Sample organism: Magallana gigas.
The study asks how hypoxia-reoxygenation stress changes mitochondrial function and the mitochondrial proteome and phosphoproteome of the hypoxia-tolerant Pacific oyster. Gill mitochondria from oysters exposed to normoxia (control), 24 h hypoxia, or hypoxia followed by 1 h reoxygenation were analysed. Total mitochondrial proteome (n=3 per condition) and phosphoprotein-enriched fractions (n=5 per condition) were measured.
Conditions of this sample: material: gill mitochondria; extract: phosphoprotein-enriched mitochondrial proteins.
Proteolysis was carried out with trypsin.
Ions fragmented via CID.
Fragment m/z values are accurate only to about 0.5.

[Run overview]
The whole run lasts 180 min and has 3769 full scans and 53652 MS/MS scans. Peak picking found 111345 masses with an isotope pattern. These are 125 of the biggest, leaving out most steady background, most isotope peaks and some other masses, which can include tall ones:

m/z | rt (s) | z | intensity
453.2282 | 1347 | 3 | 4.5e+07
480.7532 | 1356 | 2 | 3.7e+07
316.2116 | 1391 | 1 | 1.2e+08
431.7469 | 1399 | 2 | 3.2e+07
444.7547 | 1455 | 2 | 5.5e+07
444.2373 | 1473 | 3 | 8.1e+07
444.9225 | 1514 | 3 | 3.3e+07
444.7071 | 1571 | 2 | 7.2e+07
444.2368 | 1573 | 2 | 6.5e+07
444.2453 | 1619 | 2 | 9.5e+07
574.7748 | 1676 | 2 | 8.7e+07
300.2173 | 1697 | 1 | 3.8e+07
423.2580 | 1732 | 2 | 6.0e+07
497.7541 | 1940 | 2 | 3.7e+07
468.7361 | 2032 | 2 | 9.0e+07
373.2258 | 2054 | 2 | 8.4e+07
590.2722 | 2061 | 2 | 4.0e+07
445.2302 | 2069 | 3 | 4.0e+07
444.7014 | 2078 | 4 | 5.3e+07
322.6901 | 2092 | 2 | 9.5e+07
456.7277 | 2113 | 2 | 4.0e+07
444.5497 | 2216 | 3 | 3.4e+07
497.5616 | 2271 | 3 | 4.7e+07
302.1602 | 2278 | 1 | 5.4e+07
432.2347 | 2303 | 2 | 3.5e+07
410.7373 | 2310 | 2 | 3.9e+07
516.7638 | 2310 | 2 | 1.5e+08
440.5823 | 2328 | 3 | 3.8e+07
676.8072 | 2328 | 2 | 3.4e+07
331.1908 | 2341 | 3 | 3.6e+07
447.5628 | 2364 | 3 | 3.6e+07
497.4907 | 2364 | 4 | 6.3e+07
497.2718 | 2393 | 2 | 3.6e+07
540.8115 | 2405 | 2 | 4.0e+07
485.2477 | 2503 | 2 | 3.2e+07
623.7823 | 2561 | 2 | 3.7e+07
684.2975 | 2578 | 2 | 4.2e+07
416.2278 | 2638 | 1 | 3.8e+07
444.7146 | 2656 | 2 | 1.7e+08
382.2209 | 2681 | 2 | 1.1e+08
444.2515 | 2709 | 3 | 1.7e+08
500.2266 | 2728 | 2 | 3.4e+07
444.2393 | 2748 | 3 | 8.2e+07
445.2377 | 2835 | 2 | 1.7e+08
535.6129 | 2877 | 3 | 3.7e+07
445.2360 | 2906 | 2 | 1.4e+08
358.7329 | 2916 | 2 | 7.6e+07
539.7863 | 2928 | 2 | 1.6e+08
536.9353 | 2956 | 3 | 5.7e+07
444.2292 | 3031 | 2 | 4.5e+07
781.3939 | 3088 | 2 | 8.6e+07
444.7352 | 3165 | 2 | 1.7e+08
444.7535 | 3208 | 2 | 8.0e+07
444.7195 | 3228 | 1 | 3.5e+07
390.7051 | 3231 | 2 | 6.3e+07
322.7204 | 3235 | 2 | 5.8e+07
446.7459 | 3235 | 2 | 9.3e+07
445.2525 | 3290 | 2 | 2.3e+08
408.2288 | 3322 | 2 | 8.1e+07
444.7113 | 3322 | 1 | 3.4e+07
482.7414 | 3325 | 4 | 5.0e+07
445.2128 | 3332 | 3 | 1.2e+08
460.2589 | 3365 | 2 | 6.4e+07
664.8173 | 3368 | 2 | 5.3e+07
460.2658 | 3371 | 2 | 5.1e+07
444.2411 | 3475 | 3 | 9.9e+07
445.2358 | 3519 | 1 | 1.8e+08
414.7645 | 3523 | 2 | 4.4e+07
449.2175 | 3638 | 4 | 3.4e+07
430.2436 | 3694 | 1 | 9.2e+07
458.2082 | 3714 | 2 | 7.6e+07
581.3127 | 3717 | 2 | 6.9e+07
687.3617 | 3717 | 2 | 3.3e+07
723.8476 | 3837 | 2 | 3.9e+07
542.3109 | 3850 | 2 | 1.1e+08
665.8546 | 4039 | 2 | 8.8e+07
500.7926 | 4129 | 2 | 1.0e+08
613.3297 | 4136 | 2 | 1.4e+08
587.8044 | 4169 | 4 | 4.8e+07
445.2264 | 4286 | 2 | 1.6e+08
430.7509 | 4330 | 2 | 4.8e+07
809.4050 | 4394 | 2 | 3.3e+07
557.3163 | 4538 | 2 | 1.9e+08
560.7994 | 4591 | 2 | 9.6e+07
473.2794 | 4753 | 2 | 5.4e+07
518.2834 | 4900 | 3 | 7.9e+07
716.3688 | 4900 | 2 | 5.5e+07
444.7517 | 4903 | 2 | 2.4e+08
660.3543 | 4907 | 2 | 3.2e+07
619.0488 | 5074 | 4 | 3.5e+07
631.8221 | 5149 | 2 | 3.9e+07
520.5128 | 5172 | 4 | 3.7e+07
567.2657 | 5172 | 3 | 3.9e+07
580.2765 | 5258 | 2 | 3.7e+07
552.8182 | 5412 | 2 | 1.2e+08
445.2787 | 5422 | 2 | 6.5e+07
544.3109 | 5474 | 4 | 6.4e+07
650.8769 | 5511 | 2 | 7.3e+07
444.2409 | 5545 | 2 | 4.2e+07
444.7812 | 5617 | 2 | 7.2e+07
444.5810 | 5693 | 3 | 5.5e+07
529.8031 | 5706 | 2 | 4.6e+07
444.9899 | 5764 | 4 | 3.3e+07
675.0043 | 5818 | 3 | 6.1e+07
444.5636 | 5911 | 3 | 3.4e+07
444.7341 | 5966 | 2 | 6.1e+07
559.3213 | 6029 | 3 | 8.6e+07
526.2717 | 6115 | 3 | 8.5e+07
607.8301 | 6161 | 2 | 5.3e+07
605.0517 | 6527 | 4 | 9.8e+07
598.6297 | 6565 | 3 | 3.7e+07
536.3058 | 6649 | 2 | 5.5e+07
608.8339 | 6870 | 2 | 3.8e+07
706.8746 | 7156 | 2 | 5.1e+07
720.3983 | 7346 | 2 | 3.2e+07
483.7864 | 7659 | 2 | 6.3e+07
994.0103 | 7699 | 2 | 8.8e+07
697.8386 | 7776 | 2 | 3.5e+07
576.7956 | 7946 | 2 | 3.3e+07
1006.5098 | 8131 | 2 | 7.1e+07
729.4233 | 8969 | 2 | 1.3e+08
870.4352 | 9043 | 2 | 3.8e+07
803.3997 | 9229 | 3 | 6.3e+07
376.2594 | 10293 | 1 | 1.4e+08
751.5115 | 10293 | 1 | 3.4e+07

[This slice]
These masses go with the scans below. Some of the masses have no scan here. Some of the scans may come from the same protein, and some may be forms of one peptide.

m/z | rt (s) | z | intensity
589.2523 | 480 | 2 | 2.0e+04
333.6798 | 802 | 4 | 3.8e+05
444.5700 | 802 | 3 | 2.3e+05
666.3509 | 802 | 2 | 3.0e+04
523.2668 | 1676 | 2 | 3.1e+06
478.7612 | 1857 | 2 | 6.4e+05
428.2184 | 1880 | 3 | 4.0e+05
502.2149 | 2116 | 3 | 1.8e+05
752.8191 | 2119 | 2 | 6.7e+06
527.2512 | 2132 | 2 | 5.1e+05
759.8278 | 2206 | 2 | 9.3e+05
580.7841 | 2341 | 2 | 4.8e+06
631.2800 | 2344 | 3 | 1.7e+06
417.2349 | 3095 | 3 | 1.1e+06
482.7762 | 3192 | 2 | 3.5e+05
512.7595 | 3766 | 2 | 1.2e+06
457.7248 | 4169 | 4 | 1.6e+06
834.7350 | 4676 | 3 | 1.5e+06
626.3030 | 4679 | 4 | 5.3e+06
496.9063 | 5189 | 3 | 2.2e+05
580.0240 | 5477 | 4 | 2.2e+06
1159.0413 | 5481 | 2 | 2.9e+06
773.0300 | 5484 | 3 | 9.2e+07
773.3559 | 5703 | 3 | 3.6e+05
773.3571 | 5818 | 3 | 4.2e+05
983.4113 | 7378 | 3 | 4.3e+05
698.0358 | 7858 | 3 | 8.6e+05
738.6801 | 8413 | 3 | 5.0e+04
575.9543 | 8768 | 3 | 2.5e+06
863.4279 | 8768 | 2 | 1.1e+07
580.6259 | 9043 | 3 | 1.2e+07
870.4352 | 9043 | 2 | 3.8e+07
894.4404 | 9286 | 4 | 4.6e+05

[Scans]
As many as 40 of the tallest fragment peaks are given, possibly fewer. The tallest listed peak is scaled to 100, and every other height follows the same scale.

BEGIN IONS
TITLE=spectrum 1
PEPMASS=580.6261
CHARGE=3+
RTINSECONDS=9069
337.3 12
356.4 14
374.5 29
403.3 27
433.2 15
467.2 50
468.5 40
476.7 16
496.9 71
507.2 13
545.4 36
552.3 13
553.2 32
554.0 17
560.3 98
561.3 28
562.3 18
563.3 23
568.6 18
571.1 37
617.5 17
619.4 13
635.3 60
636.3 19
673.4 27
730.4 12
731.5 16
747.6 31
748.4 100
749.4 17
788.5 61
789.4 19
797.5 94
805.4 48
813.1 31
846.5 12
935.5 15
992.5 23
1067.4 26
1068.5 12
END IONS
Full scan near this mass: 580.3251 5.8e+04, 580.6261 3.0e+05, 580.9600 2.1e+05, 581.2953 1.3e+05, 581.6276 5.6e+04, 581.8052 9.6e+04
Peak labels: no assignments
Call: none found

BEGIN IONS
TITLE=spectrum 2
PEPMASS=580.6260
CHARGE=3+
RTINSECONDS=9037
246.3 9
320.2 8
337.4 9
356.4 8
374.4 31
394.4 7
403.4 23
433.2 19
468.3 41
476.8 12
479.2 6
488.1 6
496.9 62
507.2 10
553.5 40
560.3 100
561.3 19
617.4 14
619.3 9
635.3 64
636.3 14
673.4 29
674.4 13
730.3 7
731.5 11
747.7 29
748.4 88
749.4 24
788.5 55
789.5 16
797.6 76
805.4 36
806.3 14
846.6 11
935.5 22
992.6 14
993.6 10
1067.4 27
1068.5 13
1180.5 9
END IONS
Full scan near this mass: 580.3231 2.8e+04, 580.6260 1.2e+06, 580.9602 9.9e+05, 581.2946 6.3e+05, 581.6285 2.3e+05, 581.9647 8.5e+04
Peak labels: no assignments
Call: none found

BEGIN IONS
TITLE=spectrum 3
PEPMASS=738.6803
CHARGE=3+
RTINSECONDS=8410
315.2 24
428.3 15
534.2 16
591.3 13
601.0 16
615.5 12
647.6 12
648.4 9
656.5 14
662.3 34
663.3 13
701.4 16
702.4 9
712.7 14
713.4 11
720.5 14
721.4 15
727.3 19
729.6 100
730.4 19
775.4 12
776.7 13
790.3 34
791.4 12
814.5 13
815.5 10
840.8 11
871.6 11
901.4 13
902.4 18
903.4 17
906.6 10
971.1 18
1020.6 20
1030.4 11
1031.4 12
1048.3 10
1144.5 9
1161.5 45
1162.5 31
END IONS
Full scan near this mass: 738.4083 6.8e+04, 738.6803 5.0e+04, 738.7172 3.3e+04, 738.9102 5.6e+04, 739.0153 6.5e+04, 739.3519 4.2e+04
Peak labels:
- 534.2: y4
- 662.3: y5 +Q
- 790.3: y6 +Q
- 903.4: y7 +L
- 1031.4: y8 +Q
- 656.5: b11++
- 712.7: b12++ +L
- 840.8: b14++ +QQ
- 906.6: b15++ +M
- 971.1: b16++ +E
- 1020.6: b17++ +V
- 776.7: b13++ or y12++
- 791.4: y6 isotope
Call: SKGGFWDEFEQLQQMEVR
Reliability: 0.99
Source protein: protein-tyrosine-phosphatase (CGI_10024646, K1RKL1, Magallana gigas)

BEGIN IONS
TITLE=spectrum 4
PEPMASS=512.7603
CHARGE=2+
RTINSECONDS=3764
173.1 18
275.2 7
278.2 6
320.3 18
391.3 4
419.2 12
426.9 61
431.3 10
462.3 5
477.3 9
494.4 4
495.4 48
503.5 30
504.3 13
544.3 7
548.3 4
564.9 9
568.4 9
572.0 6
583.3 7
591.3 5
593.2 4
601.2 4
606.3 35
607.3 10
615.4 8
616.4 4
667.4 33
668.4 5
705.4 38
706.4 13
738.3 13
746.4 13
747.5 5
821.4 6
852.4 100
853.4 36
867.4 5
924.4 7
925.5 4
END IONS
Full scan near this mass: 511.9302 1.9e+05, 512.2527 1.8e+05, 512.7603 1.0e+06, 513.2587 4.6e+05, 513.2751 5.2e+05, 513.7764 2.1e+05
Peak labels:
- 477.3: y4
- 606.3: y5 +E
- 705.4: y6 +V
- 852.4: y7 +F
- 426.9: y7++
- 462.3: y8++ +A
- 173.1: b2 +TA
- 320.3: b3 +F
- 419.2: b4 +V
- 548.3: b5 +E
- 821.4: b7 +C[+57.0215]L
- 503.5: parent-H2O++
- 607.3: y5 isotope
- 706.4: y6 isotope
- 853.4: y7 isotope
Call: TAFVEC[+57.0215]LGK
Reliability: 0.99
Source protein: ADP-ribosylation factor-like protein 2 (CGI_10019413, K1R2T5, Magallana gigas)

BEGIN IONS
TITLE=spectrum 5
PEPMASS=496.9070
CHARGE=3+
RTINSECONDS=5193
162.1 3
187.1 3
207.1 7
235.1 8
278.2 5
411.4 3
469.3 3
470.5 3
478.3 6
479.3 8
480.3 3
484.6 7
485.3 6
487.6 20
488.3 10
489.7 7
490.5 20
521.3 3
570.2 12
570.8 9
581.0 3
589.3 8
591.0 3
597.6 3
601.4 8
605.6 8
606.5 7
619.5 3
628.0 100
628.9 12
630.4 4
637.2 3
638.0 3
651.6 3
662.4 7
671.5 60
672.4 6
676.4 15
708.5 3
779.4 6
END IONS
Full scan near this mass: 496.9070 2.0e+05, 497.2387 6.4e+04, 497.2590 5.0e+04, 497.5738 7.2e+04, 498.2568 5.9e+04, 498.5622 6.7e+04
Peak labels:
- 278.2: y2 +MK
- 521.3: y4 +NE
- 628.0: y10++
- 671.5: y11++ +S
- 235.1: b2 +FS
- 479.3: b4-H2O
- 207.1: a2
- 570.2: y9++ or a5
- 480.3: b4-H2O isotope
Call: FSDFTKLENEMK
Reliability: 0.90
Source protein: Dolichyl-phosphate beta-glucosyltransferase (A0A8W8LEJ1, Magallana gigas)

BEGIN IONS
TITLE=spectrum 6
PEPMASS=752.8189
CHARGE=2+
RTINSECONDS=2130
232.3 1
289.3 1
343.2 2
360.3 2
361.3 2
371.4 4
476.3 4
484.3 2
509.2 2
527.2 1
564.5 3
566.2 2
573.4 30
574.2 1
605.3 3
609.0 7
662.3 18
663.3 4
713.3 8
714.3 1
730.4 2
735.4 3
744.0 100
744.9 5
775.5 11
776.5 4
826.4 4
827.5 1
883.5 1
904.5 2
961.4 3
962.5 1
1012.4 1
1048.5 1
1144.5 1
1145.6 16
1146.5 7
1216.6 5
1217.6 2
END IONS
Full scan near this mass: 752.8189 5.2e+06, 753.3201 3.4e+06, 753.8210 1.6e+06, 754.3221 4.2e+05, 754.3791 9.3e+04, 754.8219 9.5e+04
Peak labels:
- 361.3: y3 +EGR
- 476.3: y4 +D
- 605.3: y5 +E
- 662.3: y6 +G
- 775.5: y7 +I
- 961.4: y9 +GE
- 1145.6: y11 +PS
- 573.4: y11++
- 1216.6: y12 +A
- 609.0: y12++
- 360.3: b3 +QC[+57.0215]A
- 730.4: b7
- 564.5: y11-H2O++
- 343.2: b3-NH3
- 527.2: b5-NH3
- 713.3: b7-NH3
- 826.4: b8-NH3
- 1012.4: b10-NH3
- 744.0: parent-H2O++
- 663.3: y6 isotope
- 714.3: b7-NH3 isotope
- 776.5: y7 isotope
- 827.5: b8-NH3 isotope
- 962.5: y9 isotope
- 1146.5: y11 isotope
- 1217.6: y12 isotope
Call: QC[+57.0215]APSGEIGEDEGR
Reliability: 0.99
Source protein: Protein sleepless (CGI_10010860, K1PQY0, Magallana gigas)

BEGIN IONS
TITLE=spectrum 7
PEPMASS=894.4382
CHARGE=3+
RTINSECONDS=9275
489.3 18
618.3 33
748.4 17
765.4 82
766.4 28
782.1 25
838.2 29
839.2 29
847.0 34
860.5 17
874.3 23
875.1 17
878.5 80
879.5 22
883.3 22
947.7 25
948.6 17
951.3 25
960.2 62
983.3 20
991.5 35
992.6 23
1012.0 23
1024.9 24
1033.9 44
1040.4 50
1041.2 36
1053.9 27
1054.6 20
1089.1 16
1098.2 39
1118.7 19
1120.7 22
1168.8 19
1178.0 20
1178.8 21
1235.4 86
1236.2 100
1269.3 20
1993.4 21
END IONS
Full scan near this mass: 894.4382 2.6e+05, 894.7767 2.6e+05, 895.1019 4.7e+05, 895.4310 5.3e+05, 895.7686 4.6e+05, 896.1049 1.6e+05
Peak labels:
- 991.5: y8
- 782.1: y15++
- 838.2: y16++ +L
- 874.3: y17++ +A
- 947.7: y18++ +F
- 983.3: y19++ +A
- 1012.0: y20++ +G
- 1040.4: y21++ +G
- 1178.0: y23++ +DC[+57.0215]
- 1235.4: y24++ +D
- 489.3: y4-H2O
- 1168.8: y23-H2O++
- 992.6: y8 isotope
Call: IVDDC[+57.0215]GGAFALGTIGGSVFHSIQGFR
Reliability: 0.90
Source protein: Mitochondrial import inner membrane translocase subunit Tim17-B (A0A8W8M1C9, Magallana gigas)

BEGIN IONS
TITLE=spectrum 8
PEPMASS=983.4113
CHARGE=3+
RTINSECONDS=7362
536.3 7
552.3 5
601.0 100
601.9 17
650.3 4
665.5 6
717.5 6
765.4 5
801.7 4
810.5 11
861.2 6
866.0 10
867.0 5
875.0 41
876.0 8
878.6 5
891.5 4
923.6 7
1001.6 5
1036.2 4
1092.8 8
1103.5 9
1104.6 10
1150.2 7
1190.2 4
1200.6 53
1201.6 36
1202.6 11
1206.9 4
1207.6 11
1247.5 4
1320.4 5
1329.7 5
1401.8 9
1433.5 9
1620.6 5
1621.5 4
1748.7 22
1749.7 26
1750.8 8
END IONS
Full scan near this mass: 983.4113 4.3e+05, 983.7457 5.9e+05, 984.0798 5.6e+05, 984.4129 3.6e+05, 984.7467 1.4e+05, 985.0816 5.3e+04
Peak labels:
- 536.3: y4
- 650.3: y5 +N
- 765.4: y6 +D
- 878.6: y7 +I
- 1103.5: y9 +PQ
- 552.3: y9++
- 1200.6: y10 +P
- 601.0: y10++
- 1329.7: y11 +E
- 665.5: y11++
- 1247.5: b10
- 1433.5: b12 +GE
- 717.5: b12++
- 810.5: b13++ +W
- 1748.7: b14 +E
- 875.0: b14++
- 923.6: b15++ +P
- 1036.2: b17++ +PQ
- 1092.8: b18++ +I
- 1150.2: b19++ +D
- 1206.9: b20++ +N
- 1320.4: b22++ +PE
- 866.0: b14-H2O++
- 1401.8: b23++ or y23-H2O++
- 1201.6: y10 isotope
- 1749.7: b14 isotope
Call: KPDDWDDEMDGEWEPPQIDNPEYK
Reliability: 0.99
Source protein: Calreticulin (A0A8W8KPL5, Magallana gigas)

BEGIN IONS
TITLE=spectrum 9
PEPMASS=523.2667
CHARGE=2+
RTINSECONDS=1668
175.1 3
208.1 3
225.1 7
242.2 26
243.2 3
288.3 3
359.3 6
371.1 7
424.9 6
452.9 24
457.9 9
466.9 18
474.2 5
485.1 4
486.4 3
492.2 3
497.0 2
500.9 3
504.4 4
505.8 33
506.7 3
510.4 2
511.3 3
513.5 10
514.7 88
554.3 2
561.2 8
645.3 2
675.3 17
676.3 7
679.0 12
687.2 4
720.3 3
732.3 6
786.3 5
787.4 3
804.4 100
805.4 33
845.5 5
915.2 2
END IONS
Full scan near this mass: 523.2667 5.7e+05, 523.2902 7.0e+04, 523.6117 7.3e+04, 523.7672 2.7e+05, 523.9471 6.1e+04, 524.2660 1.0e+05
Peak labels:
- 175.1: y1 +R
- 288.3: y2 +I
- 359.3: y3 +A
- 474.2: y4 +D
- 561.2: y5 +S
- 675.3: y6 +N
- 804.4: y7 +E
- 466.9: y8++ +Q
- 242.2: b2 +LQ
- 371.1: b3 +E
- 485.1: b4 +N
- 687.2: b6 +SD
- 786.3: y7-H2O
- 457.9: y8-H2O++
- 225.1: b2-NH3
- 554.3: b5-H2O
- 514.7: parent-H2O++
- 676.3: y6 isotope
- 805.4: y7 isotope
Call: LQENSDAIR
Reliability: 0.85
Not ruled out: LQENSDALR (0.10)
The sequence fits with Ile and with Leu.
Source protein: ADP-ribosylation factor-like protein 2 (CGI_10019413, K1R2T5, Magallana gigas)

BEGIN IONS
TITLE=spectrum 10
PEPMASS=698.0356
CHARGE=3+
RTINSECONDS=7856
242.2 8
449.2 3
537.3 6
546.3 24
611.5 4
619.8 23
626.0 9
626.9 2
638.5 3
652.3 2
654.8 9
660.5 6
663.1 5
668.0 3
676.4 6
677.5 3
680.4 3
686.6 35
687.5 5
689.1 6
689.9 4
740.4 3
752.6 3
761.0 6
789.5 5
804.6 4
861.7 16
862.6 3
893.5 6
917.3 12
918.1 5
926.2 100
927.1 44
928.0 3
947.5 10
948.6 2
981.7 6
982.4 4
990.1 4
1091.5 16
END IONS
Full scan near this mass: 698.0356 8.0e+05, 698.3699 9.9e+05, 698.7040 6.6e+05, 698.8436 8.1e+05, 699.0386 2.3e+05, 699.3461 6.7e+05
Peak labels:
- 676.4: y6
- 789.5: y7 +L
- 611.5: y10++ +REF
- 668.0: y11++ +I
- 761.0: y13++ +DA
- 804.6: y14++ +S
- 861.7: y15++ +N
- 926.2: y16++ +E
- 990.1: y17++ +Q
- 242.2: b2 +LQ
- 652.3: b11++
- 917.3: y16-H2O++
- 740.4: b7-H2O
- 654.8: y17-H2O+++ or y17-NH3+++
Call: LQENSDAIREFLSLEVTK
Reliability: 0.85
Not ruled out: LQENSDALREFLSLEVTK (0.10)
The sequence fits with Ile and with Leu.
Source protein: ADP-ribosylation factor-like protein 2 (CGI_10019413, K1R2T5, Magallana gigas)

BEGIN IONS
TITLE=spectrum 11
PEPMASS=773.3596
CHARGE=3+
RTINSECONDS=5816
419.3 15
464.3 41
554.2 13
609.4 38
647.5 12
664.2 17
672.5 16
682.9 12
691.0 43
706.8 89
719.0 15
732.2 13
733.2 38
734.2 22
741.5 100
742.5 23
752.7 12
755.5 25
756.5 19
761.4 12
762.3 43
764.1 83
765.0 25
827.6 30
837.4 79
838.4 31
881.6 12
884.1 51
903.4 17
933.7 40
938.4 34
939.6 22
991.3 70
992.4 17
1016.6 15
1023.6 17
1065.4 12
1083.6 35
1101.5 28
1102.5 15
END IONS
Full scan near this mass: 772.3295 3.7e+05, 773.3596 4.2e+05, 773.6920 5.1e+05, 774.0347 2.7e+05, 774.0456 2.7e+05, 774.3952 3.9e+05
Peak labels:
- 837.4: y7
- 419.3: y7++
- 938.4: y8 +T
- 1101.5: y9 +Y
- 664.2: y11++ +PE
- 762.3: b6
- 609.4: b10++
- 691.0: b11++ +Y
- 741.5: b12++ +T
- 838.4: y7 isotope
- 939.6: y8 isotope
- 1102.5: y9 isotope
Call: WVHPEIDNPEYTPDSN[+0.9840]LYK
Reliability: 0.85
Source protein: Calreticulin (A0A8W8KPL5, Magallana gigas)

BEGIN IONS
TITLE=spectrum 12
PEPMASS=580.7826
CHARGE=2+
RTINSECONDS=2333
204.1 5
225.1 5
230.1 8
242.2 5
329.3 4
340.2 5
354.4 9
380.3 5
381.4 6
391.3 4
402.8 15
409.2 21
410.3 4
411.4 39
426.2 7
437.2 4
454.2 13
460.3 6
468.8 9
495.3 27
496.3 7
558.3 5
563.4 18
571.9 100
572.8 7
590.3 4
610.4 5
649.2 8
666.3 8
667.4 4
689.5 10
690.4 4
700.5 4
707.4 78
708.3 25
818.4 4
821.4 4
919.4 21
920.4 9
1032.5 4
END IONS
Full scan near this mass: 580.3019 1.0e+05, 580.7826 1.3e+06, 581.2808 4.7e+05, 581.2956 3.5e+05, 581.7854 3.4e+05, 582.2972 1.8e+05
Peak labels:
- 204.1: y2 +GK
- 495.3: y4 +YK
- 610.4: y5 +D
- 707.4: y6 +P
- 354.4: y6++
- 821.4: y7 +N
- 411.4: y7++
- 468.8: y8++ +D
- 225.1: b2 +[-17.0265]-QI
- 340.2: b3 +D
- 454.2: b4 +N
- 666.3: b6 +PD
- 689.5: y6-H2O
- 919.4: y8-NH3
- 1032.5: y9-NH3
- 437.2: b4-NH3
- 649.2: b6-NH3
- 426.2: a4
- 571.9: parent-H2O++
- 496.3: y4 isotope
- 667.4: b6 isotope
- 708.3: y6 isotope
- 920.4: y8-NH3 isotope
Call: [-17.0265]-QIDNPDYKGK
Reliability: 0.99
Source protein: Calreticulin (A0A8W8KPL5, Magallana gigas)

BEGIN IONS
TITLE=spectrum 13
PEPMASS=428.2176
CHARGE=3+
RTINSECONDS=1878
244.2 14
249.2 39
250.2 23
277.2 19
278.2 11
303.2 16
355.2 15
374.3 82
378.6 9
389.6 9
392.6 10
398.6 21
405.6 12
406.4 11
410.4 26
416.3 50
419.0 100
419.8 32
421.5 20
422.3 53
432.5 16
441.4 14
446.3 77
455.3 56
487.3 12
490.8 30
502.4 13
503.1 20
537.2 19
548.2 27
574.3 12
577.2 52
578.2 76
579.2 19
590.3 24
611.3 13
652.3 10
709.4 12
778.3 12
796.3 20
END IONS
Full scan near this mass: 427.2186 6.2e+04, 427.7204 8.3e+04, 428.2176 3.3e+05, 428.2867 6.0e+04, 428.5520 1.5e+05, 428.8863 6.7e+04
Peak labels:
- 303.2: y2 +QR
- 374.3: y3 +A
- 487.3: y4 +I
- 244.2: y4++
- 574.3: y5 +S
- 709.4: b6
- 355.2: b6++
- 796.3: b7 +S
- 455.3: b8++ +I
- 490.8: b9++ +A
- 446.3: b8-H2O++
- 422.3: parent-H2O+++
Call: AHLEEESIAQR
Reliability: 0.99
Source protein: Dolichyl-phosphate beta-glucosyltransferase (A0A8W8LEJ1, Magallana gigas)

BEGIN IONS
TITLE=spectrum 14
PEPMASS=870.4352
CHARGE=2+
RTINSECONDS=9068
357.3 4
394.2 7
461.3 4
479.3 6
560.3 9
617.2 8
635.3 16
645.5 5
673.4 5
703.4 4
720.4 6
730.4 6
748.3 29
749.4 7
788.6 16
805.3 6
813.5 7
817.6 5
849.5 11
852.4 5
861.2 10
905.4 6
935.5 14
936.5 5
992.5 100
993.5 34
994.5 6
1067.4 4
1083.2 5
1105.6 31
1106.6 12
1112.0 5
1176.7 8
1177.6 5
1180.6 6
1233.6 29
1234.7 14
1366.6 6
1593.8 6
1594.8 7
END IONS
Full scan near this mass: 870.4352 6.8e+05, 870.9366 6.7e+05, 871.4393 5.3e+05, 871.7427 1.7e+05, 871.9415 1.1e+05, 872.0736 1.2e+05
Peak labels: no assignments
Call: unidentified

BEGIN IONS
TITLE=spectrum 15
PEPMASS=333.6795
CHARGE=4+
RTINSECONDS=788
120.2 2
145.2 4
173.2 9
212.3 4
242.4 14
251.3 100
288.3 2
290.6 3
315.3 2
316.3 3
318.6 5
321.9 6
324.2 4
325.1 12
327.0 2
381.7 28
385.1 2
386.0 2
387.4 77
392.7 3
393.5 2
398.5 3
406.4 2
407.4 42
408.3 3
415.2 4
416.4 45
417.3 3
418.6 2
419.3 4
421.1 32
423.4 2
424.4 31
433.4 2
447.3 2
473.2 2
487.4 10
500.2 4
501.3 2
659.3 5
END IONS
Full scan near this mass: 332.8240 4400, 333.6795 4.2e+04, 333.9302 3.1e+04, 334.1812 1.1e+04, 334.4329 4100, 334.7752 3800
Peak labels:
- 251.3: y4++
- 423.4: y7++ +TKD
- 387.4: y10+++ +WGA
- 421.1: y11+++ +T
- 173.2: b2 +AT
- 407.4: b8-H2O++
- 145.2: a2
- 416.4: b4 or b8++
- 487.4: b5 or y9++
Call: ATWGATKDPEKK
Reliability: 0.98
Source protein: Calreticulin (A0A8W8KPL5, Magallana gigas)

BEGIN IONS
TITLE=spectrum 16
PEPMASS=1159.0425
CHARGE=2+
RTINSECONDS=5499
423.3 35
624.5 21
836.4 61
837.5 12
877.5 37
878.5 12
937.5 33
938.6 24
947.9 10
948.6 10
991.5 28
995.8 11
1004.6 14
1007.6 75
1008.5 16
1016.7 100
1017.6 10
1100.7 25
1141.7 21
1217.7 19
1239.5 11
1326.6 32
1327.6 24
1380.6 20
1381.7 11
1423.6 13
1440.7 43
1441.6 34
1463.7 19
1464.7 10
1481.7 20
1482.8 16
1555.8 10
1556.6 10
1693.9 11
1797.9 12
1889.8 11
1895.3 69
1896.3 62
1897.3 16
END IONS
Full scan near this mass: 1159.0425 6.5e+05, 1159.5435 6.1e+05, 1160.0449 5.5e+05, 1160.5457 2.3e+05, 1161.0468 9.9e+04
Peak labels:
- 624.5: y5
- 836.4: y7 +PD
- 937.5: y8 +T
- 1100.7: y9 +Y
- 1326.6: y11 +PE
- 1440.7: y12 +N
- 1555.8: y13 +D
- 1797.9: y15 +EI
- 1016.7: y17++ +HP
- 877.5: b7
- 991.5: b8 +N
- 1217.7: b10 +PE
- 1380.6: b11 +Y
- 1481.7: b12 +T
- 1693.9: b14 +PD
- 1004.6: b17++ +SNL
- 1423.6: y12-NH3
- 1007.6: y17-H2O++
- 1463.7: b12-H2O
- 423.3: y3 or b3
- 947.9: y16++ or b16++
- 837.5: y7 isotope
- 878.5: b7 isotope
- 938.6: y8 isotope
- 1327.6: y11 isotope
- 1381.7: b11 isotope
- 1441.6: y12 isotope
- 1464.7: b12-H2O isotope
- 1482.8: b12 isotope
- 1556.6: y13 isotope
Call: WVHPEIDNPEYTPDSNLYK
Reliability: 0.99
Source protein: Calreticulin (A0A8W8KPL5, Magallana gigas)

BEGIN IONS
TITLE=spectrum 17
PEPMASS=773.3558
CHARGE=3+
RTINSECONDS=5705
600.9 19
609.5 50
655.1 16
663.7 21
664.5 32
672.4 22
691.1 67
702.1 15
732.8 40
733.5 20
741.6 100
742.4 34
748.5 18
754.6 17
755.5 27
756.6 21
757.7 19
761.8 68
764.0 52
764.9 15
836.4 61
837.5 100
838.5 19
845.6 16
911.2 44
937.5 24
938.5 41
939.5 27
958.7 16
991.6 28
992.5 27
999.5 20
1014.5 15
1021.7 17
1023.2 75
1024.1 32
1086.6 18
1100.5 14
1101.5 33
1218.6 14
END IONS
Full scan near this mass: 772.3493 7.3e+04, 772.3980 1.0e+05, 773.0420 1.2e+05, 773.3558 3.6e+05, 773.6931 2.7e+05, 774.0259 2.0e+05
Compared with scan 16, this peptide measures about 0.98 Da heavier. Shared peaks include scan 16's y7, y8 and y9.
Peak labels:
- 836.4: y7
- 937.5: y8 +T
- 1100.5: y9 +Y
- 663.7: y11++ +PE
- 1218.6: b10
- 691.1: b11++ +Y
- 741.6: b12++ +T
- 1086.6: b18++
- 655.1: y11-H2O++
- 600.9: b10-H2O++
Call: WVHPEIDN[+0.9840]PEYTPDSNLYK
Reliability: 0.50
Not ruled out: WVHPEIDNPEYTPDSN[+0.9840]LYK (0.15)
Too few site-determining ions to place the modification firmly.
Source protein: Calreticulin (A0A8W8KPL5, Magallana gigas), if the peptide is right

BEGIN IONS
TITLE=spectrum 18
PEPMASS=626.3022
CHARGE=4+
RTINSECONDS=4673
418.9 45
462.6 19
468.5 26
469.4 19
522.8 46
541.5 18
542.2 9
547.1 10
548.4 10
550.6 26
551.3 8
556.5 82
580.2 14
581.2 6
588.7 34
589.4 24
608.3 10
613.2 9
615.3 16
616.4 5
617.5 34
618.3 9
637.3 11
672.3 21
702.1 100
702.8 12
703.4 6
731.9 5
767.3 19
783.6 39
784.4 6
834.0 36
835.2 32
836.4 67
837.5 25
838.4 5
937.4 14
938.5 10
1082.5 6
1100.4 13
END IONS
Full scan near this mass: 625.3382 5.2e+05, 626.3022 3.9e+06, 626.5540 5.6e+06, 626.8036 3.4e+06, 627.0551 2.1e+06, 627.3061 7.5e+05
Compared with scan 16, the neutral mass is about 185.11 Da heavier. Recurring here: that scan's y7, y8 and y9.
Peak labels:
- 836.4: y7
- 418.9: y7++
- 937.4: y8 +T
- 1100.4: y9 +Y
- 615.3: y10++ +E
- 608.3: b5
- 637.3: b11++
- 702.1: b12++ +E
- 468.5: b12+++
- 783.6: b13++ +Y
- 522.8: b13+++
- 834.0: b14++ +T
- 556.5: b14+++
- 731.9: b19+++
- 1082.5: y9-H2O
- 588.7: b10++ or b15+++
- 837.5: y7 isotope
- 938.5: y8 isotope
Call: GKWVHPEIDNPEYTPDSNLYK
Reliability: 0.90
Source protein: Calreticulin (A0A8W8KPL5, Magallana gigas)

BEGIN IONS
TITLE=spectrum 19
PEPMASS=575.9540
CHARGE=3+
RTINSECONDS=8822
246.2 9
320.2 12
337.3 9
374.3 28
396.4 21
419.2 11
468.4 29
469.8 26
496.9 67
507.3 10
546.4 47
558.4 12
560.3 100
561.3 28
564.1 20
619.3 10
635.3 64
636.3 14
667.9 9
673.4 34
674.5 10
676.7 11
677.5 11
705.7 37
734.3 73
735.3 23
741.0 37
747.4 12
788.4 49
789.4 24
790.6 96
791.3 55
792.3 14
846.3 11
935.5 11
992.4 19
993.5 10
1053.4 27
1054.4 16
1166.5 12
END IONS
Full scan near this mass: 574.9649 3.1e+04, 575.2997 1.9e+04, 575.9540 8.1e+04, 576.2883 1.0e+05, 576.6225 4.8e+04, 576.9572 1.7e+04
Peak labels:
- 246.2: y2 +VK
- 374.3: y3 +Q
- 560.3: y4 +W
- 673.4: y5 +L
- 337.3: y5++
- 788.4: y6 +D
- 935.5: y7 +F
- 468.4: y7++
- 992.4: y8 +G
- 496.9: y8++
- 546.4: y9++ +V
- 507.3: b4
- 564.1: b5 +G
- 635.3: b6 +A
- 734.3: b7 +V
- 396.4: b8++ +G
- 469.8: b9++ +F
- 1053.4: b10 +D
- 1166.5: b11 +L
- 676.7: b12++ +W
- 741.0: b13++ +Q
- 790.6: b14++ +V
- 667.9: b12-H2O++
- 561.3: y4 isotope
- 636.3: b6 isotope
- 674.5: y5 isotope
- 735.3: b7 isotope
- 789.4: y6 isotope
- 993.5: y8 isotope
- 1054.4: b10 isotope
Call: YDDIGAVGFDLWQVK
Reliability: 0.99
Source protein: Calreticulin (A0A8W8KPL5, Magallana gigas)

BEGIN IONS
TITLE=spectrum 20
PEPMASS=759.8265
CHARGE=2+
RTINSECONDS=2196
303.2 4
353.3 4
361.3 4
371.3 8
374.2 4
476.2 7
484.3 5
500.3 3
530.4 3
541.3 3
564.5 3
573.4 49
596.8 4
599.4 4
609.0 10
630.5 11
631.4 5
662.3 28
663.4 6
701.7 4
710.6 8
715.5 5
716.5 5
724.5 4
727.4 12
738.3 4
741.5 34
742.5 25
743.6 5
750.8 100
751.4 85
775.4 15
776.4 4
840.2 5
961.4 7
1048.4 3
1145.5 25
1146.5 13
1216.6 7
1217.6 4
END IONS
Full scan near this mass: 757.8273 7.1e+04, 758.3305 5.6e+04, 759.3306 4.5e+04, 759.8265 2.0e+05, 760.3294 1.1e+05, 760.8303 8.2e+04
Compared with scan 6, the neutral mass is about 14.02 Da heavier. Shared peaks include that scan's y4, y6, y7, y9, y11, y11++, y12 and y12++. Shifted by that mass: scan 6's b3 to 374.2.
Peak labels:
- 361.3: y3 +EGR
- 476.2: y4 +D
- 662.3: y6 +GE
- 775.4: y7 +I
- 961.4: y9 +GE
- 1048.4: y10 +S
- 1145.5: y11 +P
- 573.4: y11++
- 1216.6: y12 +A
- 609.0: y12++
- 303.2: b2 +QC[+71.0371]
- 374.2: b3 +A
- 541.3: b5-NH3
- 727.4: b7-NH3
- 530.4: a5
- 750.8: parent-H2O++
- 663.4: y6 isotope
- 776.4: y7 isotope
- 1146.5: y11 isotope
- 1217.6: y12 isotope
Call: QC[+71.0371]APSGEIGEDEGR
Reliability: 0.75
Source protein: Protein sleepless (CGI_10010860, K1PQY0, Magallana gigas), if the peptide is right

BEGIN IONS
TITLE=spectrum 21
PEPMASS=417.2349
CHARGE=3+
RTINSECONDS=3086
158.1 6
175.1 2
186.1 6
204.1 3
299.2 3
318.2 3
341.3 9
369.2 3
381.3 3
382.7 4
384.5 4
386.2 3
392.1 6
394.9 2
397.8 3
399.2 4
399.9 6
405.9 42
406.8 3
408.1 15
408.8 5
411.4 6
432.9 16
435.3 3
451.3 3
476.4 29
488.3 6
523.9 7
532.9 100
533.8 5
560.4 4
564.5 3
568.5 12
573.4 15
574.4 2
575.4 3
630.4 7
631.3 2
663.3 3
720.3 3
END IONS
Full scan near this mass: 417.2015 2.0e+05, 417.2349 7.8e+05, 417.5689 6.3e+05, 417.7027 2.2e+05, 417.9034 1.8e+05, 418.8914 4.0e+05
Peak labels:
- 630.4: y5
- 432.9: y7++ +PH
- 476.4: y8++ +S
- 532.9: y9++ +L
- 568.5: y10++ +A
- 186.1: b2 +NA
- 299.2: b3 +L
- 386.2: b4 +S
- 488.3: b9++
- 158.1: a2
- 631.3: y5 isotope
Call: NALSPHELLQK
Reliability: 0.99
Source protein: ADP-ribosylation factor-like protein 2 (CGI_10019413, K1R2T5, Magallana gigas)

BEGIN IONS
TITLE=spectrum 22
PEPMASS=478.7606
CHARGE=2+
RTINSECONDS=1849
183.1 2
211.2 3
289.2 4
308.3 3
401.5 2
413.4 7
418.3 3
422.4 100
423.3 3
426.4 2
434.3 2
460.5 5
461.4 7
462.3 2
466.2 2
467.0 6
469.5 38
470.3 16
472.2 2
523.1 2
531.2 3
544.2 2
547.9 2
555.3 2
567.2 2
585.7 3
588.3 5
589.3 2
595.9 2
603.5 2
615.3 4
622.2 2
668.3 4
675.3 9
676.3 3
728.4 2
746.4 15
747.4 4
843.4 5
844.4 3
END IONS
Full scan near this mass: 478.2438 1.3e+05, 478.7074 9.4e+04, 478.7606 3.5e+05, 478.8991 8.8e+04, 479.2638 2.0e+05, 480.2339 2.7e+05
Peak labels:
- 289.2: y2 +NR
- 418.3: y3 +E
- 531.2: y4 +L
- 588.3: y5 +G
- 675.3: y6 +S
- 746.4: y7 +A
- 843.4: y8 +P
- 422.4: y8++
- 211.2: b2 +IP
- 668.3: b7
- 728.4: y7-H2O
- 183.1: a2
- 469.5: parent-H2O++
- 589.3: y5 isotope
- 676.3: y6 isotope
- 747.4: y7 isotope
- 844.4: y8 isotope
Call: IPASGLENR
Reliability: 0.99
Source protein: protein-tyrosine-phosphatase (CGI_10024646, K1RKL1, Magallana gigas)

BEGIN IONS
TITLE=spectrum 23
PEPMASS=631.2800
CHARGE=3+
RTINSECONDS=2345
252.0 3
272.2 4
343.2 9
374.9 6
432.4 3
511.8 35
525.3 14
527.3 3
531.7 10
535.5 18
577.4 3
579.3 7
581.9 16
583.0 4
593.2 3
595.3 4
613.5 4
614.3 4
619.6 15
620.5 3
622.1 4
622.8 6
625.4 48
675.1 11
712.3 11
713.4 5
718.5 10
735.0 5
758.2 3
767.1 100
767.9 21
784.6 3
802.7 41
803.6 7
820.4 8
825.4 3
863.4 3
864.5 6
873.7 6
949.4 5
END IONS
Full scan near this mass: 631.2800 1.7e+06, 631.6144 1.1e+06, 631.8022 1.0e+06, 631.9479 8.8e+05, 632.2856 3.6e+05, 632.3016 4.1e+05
Relative to scan 6, the neutral mass is about 387.19 Da heavier. Moved by the same mass, divided by the ion's charge: that scan's y4 to 863.4 (y7 here), y11++ to 767.1 (y14++ here), y12++ to 802.7 (y15++ here).
Peak labels:
- 619.6: y5
- 374.9: y6++ +E
- 863.4: y7 +D
- 432.4: y7++
- 525.3: y9++ +GE
- 581.9: y10++ +I
- 675.1: y12++ +GE
- 718.5: y13++ +S
- 767.1: y14++ +P
- 511.8: y14+++
- 802.7: y15++ +A
- 535.5: y15+++
- 343.2: b3-NH3
- 712.3: b7-H2O
- 825.4: b8-H2O
- 625.4: parent-H2O+++
- 620.5: y5 isotope
- 713.4: b7-H2O isotope
Call: QC[+57.0215]APSGEIGEDEGRVC[+57.0215]K
Reliability: 0.99
Source protein: Protein sleepless (CGI_10010860, K1PQY0, Magallana gigas)

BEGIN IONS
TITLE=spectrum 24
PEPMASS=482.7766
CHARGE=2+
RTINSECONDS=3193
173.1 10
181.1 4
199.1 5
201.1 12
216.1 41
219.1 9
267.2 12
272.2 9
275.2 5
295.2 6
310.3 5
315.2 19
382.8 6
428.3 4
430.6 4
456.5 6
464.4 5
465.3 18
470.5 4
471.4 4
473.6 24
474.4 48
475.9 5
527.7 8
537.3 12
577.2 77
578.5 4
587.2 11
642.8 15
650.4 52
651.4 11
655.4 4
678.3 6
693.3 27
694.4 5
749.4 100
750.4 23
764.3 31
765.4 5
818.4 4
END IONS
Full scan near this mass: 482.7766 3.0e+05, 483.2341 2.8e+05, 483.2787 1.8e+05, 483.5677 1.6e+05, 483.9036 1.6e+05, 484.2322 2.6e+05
Peak labels:
- 310.3: y2 +YK
- 537.3: y4 +NL
- 650.4: y5 +I
- 749.4: y6 +V
- 216.1: b2 +SQ
- 315.2: b3 +V
- 428.3: b4 +I
- 655.4: b6 +NL
- 818.4: b7 +Y
- 199.1: b2-NH3
- 473.6: parent-H2O++
- 651.4: y5 isotope
- 750.4: y6 isotope
Call: SQVINLYK
Reliability: 0.99
Source protein: LYR motif-containing protein 5A (CGI_10018561, K1QUB7, Magallana gigas)

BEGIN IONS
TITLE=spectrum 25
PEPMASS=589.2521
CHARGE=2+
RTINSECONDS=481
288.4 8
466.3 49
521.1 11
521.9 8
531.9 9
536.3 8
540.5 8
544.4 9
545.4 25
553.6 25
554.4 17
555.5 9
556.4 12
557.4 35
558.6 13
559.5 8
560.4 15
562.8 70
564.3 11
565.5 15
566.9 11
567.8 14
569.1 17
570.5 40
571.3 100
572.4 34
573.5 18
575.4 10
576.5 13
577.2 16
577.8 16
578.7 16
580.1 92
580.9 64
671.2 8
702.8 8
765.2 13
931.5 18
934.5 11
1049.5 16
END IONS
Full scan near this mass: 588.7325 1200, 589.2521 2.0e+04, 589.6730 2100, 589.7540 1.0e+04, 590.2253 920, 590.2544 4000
Peak labels:
- 934.5: y7
- 1049.5: y8 +D
- 580.1: parent-H2O++
Call: KDEQDEEER
Reliability: 0.45
Source protein: Calreticulin (A0A8W8KPL5, Magallana gigas), if the peptide is right

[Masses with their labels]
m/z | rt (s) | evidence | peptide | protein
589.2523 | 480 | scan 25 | KDEQDEEER (only a guess) | Calreticulin (A0A8W8KPL5), if the peptide is right
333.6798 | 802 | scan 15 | ATWGATKDPEKK | Calreticulin (A0A8W8KPL5)
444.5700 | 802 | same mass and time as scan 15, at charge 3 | ATWGATKDPEKK | Calreticulin (A0A8W8KPL5)
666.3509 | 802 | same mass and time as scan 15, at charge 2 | ATWGATKDPEKK | Calreticulin (A0A8W8KPL5)
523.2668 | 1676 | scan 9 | LQENSDAIR | ADP-ribosylation factor-like protein 2 (K1R2T5)
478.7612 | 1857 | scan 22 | IPASGLENR | protein-tyrosine-phosphatase (K1RKL1)
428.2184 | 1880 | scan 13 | AHLEEESIAQR | Dolichyl-phosphate beta-glucosyltransferase (A0A8W8LEJ1)
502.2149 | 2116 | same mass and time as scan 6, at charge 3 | QC[+57.0215]APSGEIGEDEGR | Protein sleepless (K1PQY0)
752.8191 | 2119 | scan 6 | QC[+57.0215]APSGEIGEDEGR | Protein sleepless (K1PQY0)
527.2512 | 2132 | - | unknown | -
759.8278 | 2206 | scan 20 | QC[+71.0371]APSGEIGEDEGR (uncertain) | Protein sleepless (K1PQY0), if the peptide is right
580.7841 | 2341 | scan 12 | [-17.0265]-QIDNPDYKGK | Calreticulin (A0A8W8KPL5)
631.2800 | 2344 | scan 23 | QC[+57.0215]APSGEIGEDEGRVC[+57.0215]K | Protein sleepless (K1PQY0)
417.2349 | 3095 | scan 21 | NALSPHELLQK | ADP-ribosylation factor-like protein 2 (K1R2T5)
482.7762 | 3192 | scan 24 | SQVINLYK | LYR motif-containing protein 5A (K1QUB7)
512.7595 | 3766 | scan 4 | TAFVEC[+57.0215]LGK | ADP-ribosylation factor-like protein 2 (K1R2T5)
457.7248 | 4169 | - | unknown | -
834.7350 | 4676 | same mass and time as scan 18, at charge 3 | GKWVHPEIDNPEYTPDSNLYK | Calreticulin (A0A8W8KPL5)
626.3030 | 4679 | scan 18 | GKWVHPEIDNPEYTPDSNLYK | Calreticulin (A0A8W8KPL5)
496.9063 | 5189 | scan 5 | FSDFTKLENEMK | Dolichyl-phosphate beta-glucosyltransferase (A0A8W8LEJ1)
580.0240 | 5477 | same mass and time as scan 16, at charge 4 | WVHPEIDNPEYTPDSNLYK | Calreticulin (A0A8W8KPL5)
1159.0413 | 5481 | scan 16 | WVHPEIDNPEYTPDSNLYK | Calreticulin (A0A8W8KPL5)
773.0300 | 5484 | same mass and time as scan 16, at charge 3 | WVHPEIDNPEYTPDSNLYK | Calreticulin (A0A8W8KPL5)
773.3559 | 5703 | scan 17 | WVHPEIDN[+0.9840]PEYTPDSNLYK (uncertain) | Calreticulin (A0A8W8KPL5), if the peptide is right
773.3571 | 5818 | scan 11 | WVHPEIDNPEYTPDSN[+0.9840]LYK | Calreticulin (A0A8W8KPL5)
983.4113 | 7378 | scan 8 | KPDDWDDEMDGEWEPPQIDNPEYK | Calreticulin (A0A8W8KPL5)
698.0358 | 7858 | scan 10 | LQENSDAIREFLSLEVTK | ADP-ribosylation factor-like protein 2 (K1R2T5)
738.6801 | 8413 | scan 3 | SKGGFWDEFEQLQQMEVR | protein-tyrosine-phosphatase (K1RKL1)
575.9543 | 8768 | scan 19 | YDDIGAVGFDLWQVK | Calreticulin (A0A8W8KPL5)
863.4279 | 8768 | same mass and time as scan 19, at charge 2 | YDDIGAVGFDLWQVK | Calreticulin (A0A8W8KPL5)
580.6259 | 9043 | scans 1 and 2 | unknown | -
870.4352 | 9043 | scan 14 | unknown | -
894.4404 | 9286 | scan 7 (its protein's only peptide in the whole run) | IVDDC[+57.0215]GGAFALGTIGGSVFHSIQGFR | Mitochondrial import inner membrane translocase subunit Tim17-B (A0A8W8M1C9) (rests on one peptide)

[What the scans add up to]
- Scans 3 and 22: 2 peptides of protein-tyrosine-phosphatase (CGI_10024646, K1RKL1, Magallana gigas). These scans cover residues 417-425 and 440-457 of its 823 residues.
- Scans 4, 9, 10 and 21: 4 peptides of ADP-ribosylation factor-like protein 2 (CGI_10019413, K1R2T5, Magallana gigas). These scans cover residues 81-89, 153-170 and 185-195 of its 236 residues.
- Scans 5 and 13: 2 peptides of Dolichyl-phosphate beta-glucosyltransferase (A0A8W8LEJ1, Magallana gigas). These scans cover residues 188-199 and 216-226 of its 342 residues.
- Scans 6 and 23: 2 peptides of Protein sleepless (CGI_10010860, K1PQY0, Magallana gigas). These scans cover residues 78-94 of its 144 residues. Scan 20 may belong here too.
- Scans 8, 11, 12, 15, 16, 18 and 19: 6 peptides of Calreticulin (A0A8W8KPL5, Magallana gigas). These scans cover residues 277-300, 307-350 and 373-384 of its 442 residues. Scans 17 and 25 may belong here too.